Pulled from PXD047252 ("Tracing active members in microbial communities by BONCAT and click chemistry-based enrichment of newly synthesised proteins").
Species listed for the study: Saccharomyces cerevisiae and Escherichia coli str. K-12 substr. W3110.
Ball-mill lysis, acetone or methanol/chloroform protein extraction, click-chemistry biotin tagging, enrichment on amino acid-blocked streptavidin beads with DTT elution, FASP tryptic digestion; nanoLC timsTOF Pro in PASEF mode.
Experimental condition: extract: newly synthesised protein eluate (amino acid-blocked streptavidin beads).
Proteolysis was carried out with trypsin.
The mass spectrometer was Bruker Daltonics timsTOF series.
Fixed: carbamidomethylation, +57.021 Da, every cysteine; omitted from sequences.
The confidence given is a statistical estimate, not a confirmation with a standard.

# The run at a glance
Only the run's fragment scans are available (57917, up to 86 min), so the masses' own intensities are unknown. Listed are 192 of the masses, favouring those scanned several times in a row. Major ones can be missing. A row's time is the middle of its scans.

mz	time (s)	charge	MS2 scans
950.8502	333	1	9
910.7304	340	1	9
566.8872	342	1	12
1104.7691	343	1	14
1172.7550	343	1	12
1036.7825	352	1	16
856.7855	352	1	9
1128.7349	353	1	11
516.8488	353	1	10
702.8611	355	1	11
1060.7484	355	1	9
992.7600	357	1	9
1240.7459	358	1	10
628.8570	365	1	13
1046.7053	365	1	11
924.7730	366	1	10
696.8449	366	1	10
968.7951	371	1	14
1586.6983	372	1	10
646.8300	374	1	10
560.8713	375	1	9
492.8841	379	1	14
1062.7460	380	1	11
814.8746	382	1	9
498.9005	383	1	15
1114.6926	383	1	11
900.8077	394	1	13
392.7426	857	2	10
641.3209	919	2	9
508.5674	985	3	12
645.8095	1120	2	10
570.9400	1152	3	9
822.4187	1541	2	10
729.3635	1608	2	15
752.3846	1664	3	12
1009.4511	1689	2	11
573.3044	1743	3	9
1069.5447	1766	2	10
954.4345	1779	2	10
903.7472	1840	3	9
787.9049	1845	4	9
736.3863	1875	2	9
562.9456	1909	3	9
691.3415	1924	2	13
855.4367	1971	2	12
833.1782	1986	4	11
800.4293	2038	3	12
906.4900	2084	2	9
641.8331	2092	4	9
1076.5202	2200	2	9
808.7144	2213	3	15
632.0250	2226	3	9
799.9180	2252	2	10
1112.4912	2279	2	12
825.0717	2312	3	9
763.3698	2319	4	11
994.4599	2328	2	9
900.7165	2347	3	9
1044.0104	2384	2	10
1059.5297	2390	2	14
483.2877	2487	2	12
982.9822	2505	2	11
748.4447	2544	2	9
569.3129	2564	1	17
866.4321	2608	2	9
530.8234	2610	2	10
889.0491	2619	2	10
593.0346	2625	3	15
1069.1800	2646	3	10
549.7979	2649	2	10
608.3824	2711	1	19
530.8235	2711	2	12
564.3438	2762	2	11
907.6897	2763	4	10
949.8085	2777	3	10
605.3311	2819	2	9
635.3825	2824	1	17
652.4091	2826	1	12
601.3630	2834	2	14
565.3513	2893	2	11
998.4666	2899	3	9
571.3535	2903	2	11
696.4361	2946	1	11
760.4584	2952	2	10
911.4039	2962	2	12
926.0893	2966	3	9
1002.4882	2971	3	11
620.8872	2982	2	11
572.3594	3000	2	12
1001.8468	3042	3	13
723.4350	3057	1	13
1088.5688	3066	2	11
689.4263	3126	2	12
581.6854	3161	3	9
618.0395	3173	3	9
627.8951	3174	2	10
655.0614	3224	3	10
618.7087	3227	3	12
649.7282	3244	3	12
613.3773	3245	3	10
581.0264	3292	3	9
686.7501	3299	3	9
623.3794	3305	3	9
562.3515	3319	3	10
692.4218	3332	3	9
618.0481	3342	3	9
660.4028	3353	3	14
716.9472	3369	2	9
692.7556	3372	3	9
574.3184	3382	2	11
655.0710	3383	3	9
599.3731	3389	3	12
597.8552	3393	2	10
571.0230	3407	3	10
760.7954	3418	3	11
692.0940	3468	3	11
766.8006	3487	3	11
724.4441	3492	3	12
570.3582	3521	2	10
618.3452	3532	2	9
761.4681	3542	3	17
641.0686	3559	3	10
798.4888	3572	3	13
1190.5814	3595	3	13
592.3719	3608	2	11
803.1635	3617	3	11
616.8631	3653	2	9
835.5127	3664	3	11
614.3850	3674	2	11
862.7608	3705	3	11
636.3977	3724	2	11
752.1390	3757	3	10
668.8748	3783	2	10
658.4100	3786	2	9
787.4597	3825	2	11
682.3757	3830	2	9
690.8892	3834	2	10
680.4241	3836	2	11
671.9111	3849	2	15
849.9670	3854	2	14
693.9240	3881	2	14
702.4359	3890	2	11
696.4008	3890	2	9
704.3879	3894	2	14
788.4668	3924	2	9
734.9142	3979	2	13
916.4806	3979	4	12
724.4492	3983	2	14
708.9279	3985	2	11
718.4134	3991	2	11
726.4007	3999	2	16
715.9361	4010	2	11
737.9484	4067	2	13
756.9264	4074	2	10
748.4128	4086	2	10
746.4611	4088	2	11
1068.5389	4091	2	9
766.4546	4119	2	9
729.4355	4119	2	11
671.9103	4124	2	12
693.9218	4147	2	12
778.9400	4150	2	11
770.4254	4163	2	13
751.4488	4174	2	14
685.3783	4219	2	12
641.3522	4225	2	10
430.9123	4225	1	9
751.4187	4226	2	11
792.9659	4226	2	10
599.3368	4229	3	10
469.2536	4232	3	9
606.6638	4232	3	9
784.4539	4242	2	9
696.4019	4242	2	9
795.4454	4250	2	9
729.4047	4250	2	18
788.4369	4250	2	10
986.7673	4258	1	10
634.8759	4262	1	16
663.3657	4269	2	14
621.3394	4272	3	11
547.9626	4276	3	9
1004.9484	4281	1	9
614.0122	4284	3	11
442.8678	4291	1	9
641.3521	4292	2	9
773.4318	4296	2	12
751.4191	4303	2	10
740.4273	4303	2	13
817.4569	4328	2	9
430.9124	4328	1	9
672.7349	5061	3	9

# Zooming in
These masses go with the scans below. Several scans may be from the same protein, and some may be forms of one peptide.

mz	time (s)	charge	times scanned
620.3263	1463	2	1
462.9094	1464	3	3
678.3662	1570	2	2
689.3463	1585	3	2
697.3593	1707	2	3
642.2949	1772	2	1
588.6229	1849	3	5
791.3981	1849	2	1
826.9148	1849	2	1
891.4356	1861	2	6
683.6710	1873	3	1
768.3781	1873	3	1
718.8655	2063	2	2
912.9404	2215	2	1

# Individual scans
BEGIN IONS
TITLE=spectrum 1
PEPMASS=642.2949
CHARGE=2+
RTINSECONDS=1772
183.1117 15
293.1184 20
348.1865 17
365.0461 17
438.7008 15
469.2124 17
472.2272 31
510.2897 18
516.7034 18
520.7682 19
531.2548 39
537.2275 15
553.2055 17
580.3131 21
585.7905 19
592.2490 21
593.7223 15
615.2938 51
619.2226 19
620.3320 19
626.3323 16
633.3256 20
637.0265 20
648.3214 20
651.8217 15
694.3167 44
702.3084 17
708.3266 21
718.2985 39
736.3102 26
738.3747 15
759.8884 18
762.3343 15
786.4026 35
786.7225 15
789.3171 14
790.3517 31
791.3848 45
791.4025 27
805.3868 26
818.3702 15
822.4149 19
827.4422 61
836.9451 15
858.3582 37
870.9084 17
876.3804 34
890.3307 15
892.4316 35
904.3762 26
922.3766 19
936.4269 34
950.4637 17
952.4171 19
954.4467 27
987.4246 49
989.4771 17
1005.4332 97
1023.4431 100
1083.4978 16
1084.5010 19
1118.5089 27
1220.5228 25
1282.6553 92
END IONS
Labelled peaks:
469.2124: y7-NH3 2+
531.2548: KDWT internal
718.2985: b6-H2O
736.3102: b6
791.3848: y6
904.3762: b7-H2O
922.3766: b7
936.4269: y7-H2O
954.4467: y7
1005.4332: b8-H2O
1023.4431: b8
1083.4978: y8
1084.5010: y8 13C
1118.5089: b9-H2O
Possible peptides:
- EAEYKDWTIE [confident]

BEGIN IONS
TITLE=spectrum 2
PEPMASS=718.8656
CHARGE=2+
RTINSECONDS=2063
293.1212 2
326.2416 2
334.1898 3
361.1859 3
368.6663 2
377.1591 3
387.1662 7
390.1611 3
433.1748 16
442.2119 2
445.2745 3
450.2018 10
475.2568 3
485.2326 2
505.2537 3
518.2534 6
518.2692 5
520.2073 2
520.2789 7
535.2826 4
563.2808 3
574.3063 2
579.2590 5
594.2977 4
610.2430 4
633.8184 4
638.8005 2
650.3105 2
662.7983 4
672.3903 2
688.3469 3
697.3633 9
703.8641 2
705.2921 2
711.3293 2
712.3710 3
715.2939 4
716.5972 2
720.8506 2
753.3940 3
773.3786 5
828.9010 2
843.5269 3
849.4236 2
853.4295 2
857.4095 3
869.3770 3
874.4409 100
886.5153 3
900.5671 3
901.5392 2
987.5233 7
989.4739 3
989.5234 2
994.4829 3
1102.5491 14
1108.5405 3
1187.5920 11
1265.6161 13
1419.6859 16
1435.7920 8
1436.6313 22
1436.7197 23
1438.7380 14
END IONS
Labelled peaks:
433.1748: b3-NH3
450.2018: b3
535.2826: a4
563.2808: b4
579.2590: y5
857.4095: y8-NH3
874.4409: y8
987.5233: y9
989.5234: b8
1102.5491: y10
1265.6161: y11
1436.7197: p
Possible peptides:
- K[+43.0058]YDIPVVMDSAR [likely]
- [+43.0058]-KYDIPVVMDSAR [unlikely]
The site of the modification is ambiguous.

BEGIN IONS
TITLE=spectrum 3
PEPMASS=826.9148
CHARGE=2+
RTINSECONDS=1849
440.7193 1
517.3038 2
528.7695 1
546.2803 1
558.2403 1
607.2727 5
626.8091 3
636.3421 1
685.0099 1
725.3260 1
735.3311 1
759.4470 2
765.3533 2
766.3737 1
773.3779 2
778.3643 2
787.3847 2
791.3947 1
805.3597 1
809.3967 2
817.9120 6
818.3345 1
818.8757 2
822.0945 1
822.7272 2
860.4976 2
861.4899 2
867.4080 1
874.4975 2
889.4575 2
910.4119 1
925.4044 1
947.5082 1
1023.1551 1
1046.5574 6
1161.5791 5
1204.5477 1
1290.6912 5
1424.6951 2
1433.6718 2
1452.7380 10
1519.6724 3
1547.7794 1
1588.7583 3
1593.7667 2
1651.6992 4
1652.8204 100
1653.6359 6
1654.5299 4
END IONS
Labelled peaks:
517.3038: y4
607.2727: b5
636.3421: y10-H2O 2+
759.4470: y6
791.3947: y12 2+
817.9120: p-H2O 2+
860.4976: y7
1046.5574: y8
1161.5791: y9
1452.7380: y11
1652.8204: p
Possible peptides:
- AEYKDWTIEQITR [confident]

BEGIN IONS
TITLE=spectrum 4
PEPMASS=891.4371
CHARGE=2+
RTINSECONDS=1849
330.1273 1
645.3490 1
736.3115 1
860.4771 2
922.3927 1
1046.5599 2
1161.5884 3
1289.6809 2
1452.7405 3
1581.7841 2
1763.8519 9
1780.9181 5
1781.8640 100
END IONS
Against scan 3, this peptide measures about 129.04 Da heavier. The peaks in common include that scan's y8, y9 and y11. Moved by the same mass: that scan's b5 to 736.3115 (b6 here).
Labelled peaks:
330.1273: b3
645.3490: y10 2+
736.3115: b6
860.4771: y7
922.3927: b7
1046.5599: y8
1161.5884: y9
1289.6809: y10
1452.7405: y11
1581.7841: y12
1781.8640: p
Possible peptides:
- EAEYKDWTIEQITR [probable]

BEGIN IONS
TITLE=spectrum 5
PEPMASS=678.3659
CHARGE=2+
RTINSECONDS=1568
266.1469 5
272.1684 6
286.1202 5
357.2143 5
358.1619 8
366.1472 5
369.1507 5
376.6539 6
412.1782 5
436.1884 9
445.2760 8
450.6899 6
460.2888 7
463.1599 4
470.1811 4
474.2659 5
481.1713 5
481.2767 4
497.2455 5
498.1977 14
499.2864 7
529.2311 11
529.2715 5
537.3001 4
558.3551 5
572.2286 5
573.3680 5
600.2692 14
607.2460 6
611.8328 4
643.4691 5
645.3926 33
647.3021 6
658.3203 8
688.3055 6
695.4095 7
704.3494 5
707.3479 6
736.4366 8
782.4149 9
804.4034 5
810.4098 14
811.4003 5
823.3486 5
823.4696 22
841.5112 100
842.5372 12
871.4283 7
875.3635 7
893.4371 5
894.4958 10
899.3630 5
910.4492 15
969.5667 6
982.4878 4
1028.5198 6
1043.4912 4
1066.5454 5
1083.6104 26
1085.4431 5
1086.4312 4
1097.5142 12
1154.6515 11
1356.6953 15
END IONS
Labelled peaks:
357.2143: y3-NH3
369.1507: b5-H2O
445.2760: y4
498.1977: b6-NH3
558.3551: y5
645.3926: y6
841.5112: y8
893.4371: b10-H2O
969.5667: y9
982.4878: b11
1083.6104: y11
1154.6515: y12
Possible peptides:
- NSAGGQPVSLANLK [confident]

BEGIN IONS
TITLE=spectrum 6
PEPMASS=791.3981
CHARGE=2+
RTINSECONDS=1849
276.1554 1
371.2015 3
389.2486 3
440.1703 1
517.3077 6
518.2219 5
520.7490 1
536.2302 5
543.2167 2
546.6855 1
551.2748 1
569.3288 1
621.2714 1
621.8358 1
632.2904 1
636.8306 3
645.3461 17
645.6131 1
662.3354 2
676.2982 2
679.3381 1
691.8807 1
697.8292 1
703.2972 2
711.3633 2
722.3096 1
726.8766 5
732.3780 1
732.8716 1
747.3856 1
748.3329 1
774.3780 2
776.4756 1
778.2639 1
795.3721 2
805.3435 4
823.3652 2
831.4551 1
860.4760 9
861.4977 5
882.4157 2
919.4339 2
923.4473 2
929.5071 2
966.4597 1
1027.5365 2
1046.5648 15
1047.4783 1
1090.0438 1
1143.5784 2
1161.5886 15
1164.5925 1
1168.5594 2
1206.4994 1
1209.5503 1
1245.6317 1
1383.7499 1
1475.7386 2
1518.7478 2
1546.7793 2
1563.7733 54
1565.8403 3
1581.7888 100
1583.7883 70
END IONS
Relative to scan 3, the neutral mass is about 71.03 Da lighter. The peaks in common include scan 3's y4, y8 and y9. Moved by the same mass: scan 3's b5 to 536.2302 (b4 here).
Labelled peaks:
389.2486: y3
517.3077: y4
518.2219: b4-H2O
536.2302: b4
636.8306: y10-NH3 2+
645.3461: y10 2+
722.3096: b5
726.8766: y11 2+
805.3435: b6-H2O
823.3652: b6
860.4760: y7
919.4339: b7-NH3
1046.5648: y8
1047.4783: b8-H2O
1143.5784: y9-H2O
1161.5886: y9
1581.7888: p
Possible peptides:
- EYKDWTIEQITR [confident]

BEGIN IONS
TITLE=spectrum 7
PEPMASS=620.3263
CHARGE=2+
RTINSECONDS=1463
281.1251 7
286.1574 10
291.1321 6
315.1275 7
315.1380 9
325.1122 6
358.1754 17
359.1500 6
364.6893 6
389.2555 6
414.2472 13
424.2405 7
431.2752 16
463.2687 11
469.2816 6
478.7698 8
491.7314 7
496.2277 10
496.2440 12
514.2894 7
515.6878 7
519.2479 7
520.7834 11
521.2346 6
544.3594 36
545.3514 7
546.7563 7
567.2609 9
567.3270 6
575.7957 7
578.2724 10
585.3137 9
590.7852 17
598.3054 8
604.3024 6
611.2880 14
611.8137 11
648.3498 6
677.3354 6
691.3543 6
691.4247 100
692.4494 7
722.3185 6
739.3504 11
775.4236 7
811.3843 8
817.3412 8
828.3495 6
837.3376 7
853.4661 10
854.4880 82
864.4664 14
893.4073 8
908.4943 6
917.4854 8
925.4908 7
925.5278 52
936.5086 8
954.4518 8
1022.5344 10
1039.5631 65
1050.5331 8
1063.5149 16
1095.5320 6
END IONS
Labelled peaks:
315.1275: b3
389.2555: FIK internal
414.2472: y3-NH3
431.2752: y3
463.2687: y7 2+
544.3594: y4
575.7957: y9-H2O 2+
611.8137: p-NH3 2+
691.4247: y5
854.4880: y6
908.4943: y7-NH3
925.5278: y7
1022.5344: y8-NH3
1039.5631: y8
Possible peptides:
- AENAYFIKQR [confident]

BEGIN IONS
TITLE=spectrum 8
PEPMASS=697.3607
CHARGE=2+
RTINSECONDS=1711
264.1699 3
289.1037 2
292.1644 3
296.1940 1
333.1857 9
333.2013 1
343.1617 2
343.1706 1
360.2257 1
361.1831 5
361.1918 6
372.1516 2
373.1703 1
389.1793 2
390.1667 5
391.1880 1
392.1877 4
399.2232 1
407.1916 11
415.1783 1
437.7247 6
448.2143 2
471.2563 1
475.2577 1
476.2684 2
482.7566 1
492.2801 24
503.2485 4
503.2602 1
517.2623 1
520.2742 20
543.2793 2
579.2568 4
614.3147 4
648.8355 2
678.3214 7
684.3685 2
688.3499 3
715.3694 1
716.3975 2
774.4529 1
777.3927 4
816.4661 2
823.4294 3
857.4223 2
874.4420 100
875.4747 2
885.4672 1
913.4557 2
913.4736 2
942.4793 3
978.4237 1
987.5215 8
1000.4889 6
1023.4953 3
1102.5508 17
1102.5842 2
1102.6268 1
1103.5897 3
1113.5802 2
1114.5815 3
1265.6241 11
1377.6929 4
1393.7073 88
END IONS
Labelled peaks:
264.1699: a2
292.1644: b2
296.1940: PVV internal
333.1857: y3
389.1793: b3-H2O
390.1667: b3-NH3
407.1916: b3
437.7247: y8 2+
448.2143: y4
492.2801: a4
503.2485: b4-NH3
520.2742: b4
579.2568: y5
678.3214: y6
688.3499: p-H2O 2+
716.3975: b6
777.3927: y7
857.4223: y8-NH3
874.4420: y8
987.5215: y9
1102.5508: y10
1265.6241: y11
1393.7073: p
Possible peptides:
- KYDIPVVMDSAR [confident]

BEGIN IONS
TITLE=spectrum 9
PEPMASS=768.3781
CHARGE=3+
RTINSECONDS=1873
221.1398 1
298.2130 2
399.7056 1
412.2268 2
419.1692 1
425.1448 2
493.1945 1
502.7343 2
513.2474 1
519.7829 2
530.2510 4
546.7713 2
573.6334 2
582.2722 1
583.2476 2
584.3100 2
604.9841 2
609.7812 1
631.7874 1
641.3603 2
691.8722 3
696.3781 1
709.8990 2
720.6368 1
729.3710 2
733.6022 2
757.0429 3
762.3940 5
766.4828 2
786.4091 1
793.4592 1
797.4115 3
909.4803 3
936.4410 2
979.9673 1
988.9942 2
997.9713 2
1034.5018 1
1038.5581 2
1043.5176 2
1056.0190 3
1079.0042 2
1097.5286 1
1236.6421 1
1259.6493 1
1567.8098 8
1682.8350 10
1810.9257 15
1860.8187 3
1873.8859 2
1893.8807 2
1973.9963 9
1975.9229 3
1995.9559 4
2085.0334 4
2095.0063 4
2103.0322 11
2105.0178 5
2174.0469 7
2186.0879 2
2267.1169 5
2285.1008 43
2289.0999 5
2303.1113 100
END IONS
Compared with scan 4, this peptide measures about 521.25 Da heavier. Moved by the same mass: scan 4's y8 to 1567.8098 (y12 here), y9 to 1682.8350 (y13 here), y10 to 1810.9257 (y14 here), y11 to 1973.9963 (y15 here), y12 to 2103.0322 (y16 here).
Labelled peaks:
493.1945: b4
519.7829: y8 2+
584.3100: y9 2+
696.3781: y5
797.4115: y6
1038.5581: y8
1043.5176: y16-NH3 2+
1079.0042: b17 2+
1567.8098: y12
1682.8350: y13
1810.9257: y14
1973.9963: y15
1975.9229: b16-H2O
2085.0334: y16-H2O
2103.0322: y16
2174.0469: y17
2303.1113: p
Possible peptides:
- EAEYKDWTIEQITRETYK [confident]

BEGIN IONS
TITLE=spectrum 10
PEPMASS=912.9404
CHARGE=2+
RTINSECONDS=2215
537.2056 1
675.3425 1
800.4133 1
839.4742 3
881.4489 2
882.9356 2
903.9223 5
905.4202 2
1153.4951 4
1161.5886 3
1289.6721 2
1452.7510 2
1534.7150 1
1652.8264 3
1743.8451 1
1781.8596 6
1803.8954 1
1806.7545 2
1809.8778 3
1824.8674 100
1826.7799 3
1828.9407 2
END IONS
Labelled peaks:
903.9223: p-H2O 2+
1161.5886: y9
1289.6721: y10
1452.7510: y11
1652.8264: y13
1824.8674: p
Possible peptides:
- [+43.0058]-EAEYKDWTIEQITR [unlikely]

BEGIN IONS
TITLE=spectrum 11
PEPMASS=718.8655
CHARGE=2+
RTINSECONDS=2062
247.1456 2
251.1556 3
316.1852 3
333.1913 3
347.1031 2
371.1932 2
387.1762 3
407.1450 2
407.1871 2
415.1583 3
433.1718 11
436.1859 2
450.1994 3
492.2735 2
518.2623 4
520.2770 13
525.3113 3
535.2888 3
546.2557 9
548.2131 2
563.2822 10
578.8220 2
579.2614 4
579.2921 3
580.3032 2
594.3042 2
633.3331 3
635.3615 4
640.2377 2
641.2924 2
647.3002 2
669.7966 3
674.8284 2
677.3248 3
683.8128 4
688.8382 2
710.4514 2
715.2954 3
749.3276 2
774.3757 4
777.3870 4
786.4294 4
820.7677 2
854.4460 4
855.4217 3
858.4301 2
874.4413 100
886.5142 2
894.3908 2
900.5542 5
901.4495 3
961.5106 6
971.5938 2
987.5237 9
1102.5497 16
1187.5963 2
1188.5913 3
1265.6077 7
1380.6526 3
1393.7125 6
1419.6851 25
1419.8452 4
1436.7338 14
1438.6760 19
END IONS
Compared with scan 8, this peptide measures about 43.01 Da heavier. The peaks in common include that scan's y3, y5, y7, y8, y9, y10 and y11. Shifted by that mass: scan 8's b3 to 450.1994, b4 to 563.2822.
Labelled peaks:
333.1913: y3
371.1932: b6-H2O 2+
433.1718: b3-NH3
450.1994: b3
535.2888: a4
546.2557: b4-NH3
563.2822: b4
579.2614: y5
777.3870: y7
874.4413: y8
987.5237: y9
1102.5497: y10
1265.6077: y11
Possible peptides:
- [+43.0058]-KYDIPVVMDSAR [possible]
- K[+43.0058]YDIPVVMDSAR [unlikely]
The site of the modification is ambiguous.

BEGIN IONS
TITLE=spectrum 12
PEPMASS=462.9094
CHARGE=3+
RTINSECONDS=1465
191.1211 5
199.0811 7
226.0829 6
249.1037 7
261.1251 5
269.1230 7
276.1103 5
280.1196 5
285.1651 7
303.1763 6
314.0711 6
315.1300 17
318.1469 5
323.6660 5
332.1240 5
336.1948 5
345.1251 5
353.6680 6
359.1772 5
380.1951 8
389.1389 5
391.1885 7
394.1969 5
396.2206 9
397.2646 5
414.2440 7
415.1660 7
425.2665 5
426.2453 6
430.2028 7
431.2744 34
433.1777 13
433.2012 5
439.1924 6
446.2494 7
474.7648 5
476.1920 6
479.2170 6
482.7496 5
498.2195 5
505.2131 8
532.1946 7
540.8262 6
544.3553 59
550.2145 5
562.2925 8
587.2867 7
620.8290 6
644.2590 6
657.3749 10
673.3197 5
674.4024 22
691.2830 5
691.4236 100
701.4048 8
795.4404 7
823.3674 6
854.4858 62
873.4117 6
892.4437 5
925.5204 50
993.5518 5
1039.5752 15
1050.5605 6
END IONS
Relative to scan 7, the neutral mass is about 147.07 Da heavier. Shared peaks include that scan's y3, y4, y5, y6, y7 and y8.
Labelled peaks:
285.1651: y2-H2O
303.1763: y2
315.1300: AEN internal
414.2440: y3-NH3
431.2744: y3
544.3553: y4
674.4024: y5-NH3
691.4236: y5
854.4858: y6
925.5204: y7
1039.5752: y8
Possible peptides:
- FAENAYFIKQR [confident]

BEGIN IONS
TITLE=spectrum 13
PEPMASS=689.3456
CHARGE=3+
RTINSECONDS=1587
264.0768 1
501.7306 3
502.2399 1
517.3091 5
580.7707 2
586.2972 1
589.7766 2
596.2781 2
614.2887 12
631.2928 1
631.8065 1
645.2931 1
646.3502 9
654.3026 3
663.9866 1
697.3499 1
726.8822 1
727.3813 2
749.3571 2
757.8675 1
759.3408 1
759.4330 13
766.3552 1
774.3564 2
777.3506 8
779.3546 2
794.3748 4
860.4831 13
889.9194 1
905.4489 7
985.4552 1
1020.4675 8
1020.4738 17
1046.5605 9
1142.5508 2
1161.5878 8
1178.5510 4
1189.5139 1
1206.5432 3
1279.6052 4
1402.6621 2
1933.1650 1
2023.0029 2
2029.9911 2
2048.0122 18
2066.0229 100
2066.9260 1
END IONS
Compared with scan 4, the neutral mass is about 284.16 Da heavier. Shared peaks include that scan's y7, y8 and y9. Moved by the same mass: scan 4's b3 to 614.2887 (b5 here), b6 to 1020.4738 (b8 here), b7 to 1206.5432 (b9 here).
Labelled peaks:
501.7306: b8-H2O 2+
517.3091: y4
586.2972: a5
596.2781: b5-H2O
614.2887: b5
645.2931: b10-H2O 2+
646.3502: y5
654.3026: b10 2+
726.8822: y11 2+
727.3813: y11 2+ 13C
749.3571: a6
759.3408: b6-H2O
759.4330: y6
766.3552: b12-H2O 2+
777.3506: b6
860.4831: y7
905.4489: b7
1020.4738: b8
1046.5605: y8
1161.5878: y9
1178.5510: a9
1206.5432: b9
1402.6621: b11-H2O
2066.0229: p
Possible peptides:
- QREAEYKDWTIEQITR [confident]

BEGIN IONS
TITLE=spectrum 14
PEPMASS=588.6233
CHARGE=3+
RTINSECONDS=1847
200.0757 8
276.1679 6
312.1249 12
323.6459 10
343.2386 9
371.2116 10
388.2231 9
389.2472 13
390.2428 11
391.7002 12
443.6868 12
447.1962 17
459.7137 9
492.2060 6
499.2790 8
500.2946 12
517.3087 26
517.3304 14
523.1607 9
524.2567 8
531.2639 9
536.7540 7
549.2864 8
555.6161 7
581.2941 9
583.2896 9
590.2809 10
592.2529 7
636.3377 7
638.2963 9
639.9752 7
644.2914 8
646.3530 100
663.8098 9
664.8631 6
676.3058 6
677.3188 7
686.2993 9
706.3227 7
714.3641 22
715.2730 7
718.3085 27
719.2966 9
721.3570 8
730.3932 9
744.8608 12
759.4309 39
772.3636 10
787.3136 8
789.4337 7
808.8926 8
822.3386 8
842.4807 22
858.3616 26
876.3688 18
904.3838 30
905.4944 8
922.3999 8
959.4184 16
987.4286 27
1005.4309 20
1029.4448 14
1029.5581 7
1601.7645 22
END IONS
Against scan 4, this peptide measures about 18.01 Da lighter. The peaks in common include that scan's b7. Moved by the same mass, divided by the ion's charge: that scan's y7 to 842.4807, y10 2+ to 636.3377.
Labelled peaks:
276.1679: y2
312.1249: b3-H2O
371.2116: y6-H2O 2+
389.2472: y3
517.3087: y4
636.3377: y10 2+
646.3530: y5
718.3085: b6-H2O
719.2966: b6-NH3
744.8608: b12 2+
759.4309: y6
808.8926: y13-H2O 2+
842.4807: y7
904.3838: b7-H2O
922.3999: b7
987.4286: b8-H2O
1005.4309: b8
Possible peptides:
- EAEYKDWT[-18.0106]IEQITR [probable]

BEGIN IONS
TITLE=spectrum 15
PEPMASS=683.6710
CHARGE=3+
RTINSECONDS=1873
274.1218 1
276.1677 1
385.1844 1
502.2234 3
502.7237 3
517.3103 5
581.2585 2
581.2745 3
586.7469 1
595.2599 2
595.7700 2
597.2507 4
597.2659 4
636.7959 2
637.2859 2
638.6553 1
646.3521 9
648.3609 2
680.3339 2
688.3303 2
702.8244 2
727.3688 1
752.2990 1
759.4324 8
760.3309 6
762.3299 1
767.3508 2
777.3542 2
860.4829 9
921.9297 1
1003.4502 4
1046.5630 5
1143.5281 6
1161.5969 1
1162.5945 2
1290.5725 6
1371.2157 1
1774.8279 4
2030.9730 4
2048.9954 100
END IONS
Against scan 13, this peptide measures about 17.02 Da lighter. Recurring here: that scan's y4, y5, y6, y7, y8 and y9. Shifted by that mass: that scan's b5 to 597.2659, b6 to 760.3309, b8 to 1003.4502.
Labelled peaks:
276.1677: y2
502.2234: b8 2+
502.7237: b8 2+ 13C
517.3103: y4
586.7469: b9-NH3 2+
595.2599: b9 2+
597.2659: b5
636.7959: b10-H2O 2+
637.2859: b10-NH3 2+
646.3521: y5
759.4324: y6
760.3309: b6
860.4829: y7
1003.4502: b8
1046.5630: y8
1161.5969: y9
1290.5725: b10
2048.9954: p
Possible peptides:
- [-17.0265]-QREAEYKDWTIEQITR [confident]

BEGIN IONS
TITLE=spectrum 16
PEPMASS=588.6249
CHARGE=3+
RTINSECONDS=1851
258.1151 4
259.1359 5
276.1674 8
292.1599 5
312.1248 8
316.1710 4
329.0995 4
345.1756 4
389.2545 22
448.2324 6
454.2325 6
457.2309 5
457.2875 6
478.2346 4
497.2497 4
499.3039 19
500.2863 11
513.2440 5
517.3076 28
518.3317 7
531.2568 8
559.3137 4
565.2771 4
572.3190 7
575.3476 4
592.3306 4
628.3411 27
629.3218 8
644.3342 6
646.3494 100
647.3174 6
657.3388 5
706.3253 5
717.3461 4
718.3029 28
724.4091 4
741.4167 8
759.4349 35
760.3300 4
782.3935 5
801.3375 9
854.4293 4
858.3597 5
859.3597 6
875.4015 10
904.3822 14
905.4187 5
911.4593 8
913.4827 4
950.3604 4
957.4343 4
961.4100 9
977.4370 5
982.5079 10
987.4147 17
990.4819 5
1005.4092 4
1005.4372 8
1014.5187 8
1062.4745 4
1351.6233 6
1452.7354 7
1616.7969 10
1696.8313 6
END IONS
Labelled peaks:
259.1359: y2-NH3
276.1674: y2
312.1248: b3-H2O
389.2545: y3
454.2325: T[-18.0106]IEQ internal
499.3039: y4-H2O
500.2863: y4-NH3
513.2440: KDWT[-18.0106] internal
517.3076: y4
628.3411: y5-H2O
629.3218: y5-NH3
646.3494: y5
718.3029: b6-H2O
741.4167: y6-H2O
759.4349: y6
782.3935: y12 2+
904.3822: b7-H2O
977.4370: a8
987.4147: b8-H2O
1005.4372: b8
1616.7969: y13-H2O
Possible peptides:
- EAEYKDWT[-18.0106]IEQITR [unlikely]
- EAE[-18.0106]YKDWTIEQITR [unlikely]
- EAEYKD[-18.0106]WTIEQITR [unlikely]
The site of the modification is ambiguous.

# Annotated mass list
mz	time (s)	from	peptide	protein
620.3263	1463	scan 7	AENAYFIKQR	tnaA
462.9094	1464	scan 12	FAENAYFIKQR	tnaA
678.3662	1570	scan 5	NSAGGQPVSLANLK	tnaA
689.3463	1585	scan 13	QREAEYKDWTIEQITR	tnaA
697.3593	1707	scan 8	KYDIPVVMDSAR	tnaA
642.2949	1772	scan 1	EAEYKDWTIE	tnaA
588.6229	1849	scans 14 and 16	EAEYKDWT[-18.0106]IEQITR	tnaA
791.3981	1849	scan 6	EYKDWTIEQITR	tnaA
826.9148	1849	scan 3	AEYKDWTIEQITR	tnaA
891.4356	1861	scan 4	EAEYKDWTIEQITR	tnaA
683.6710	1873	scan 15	[-17.0265]-QREAEYKDWTIEQITR	tnaA
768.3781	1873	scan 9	EAEYKDWTIEQITRETYK	tnaA
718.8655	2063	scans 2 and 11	K[+43.0058]YDIPVVMDSAR (site uncertain)	tnaA
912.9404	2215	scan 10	[+43.0058]-EAEYKDWTIEQITR (only a guess)	tnaA, if the peptide is right

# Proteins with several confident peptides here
- Scans 1, 2, 3, 4, 5, 6, 7, 8, 9, 11, 12, 13, 14, 15 and 16: 10 peptides of Tryptophanase (tnaA, P0A853). These scans cover residues 198-211 and 219-259 of its 471 residues. Scan 10 may belong here too.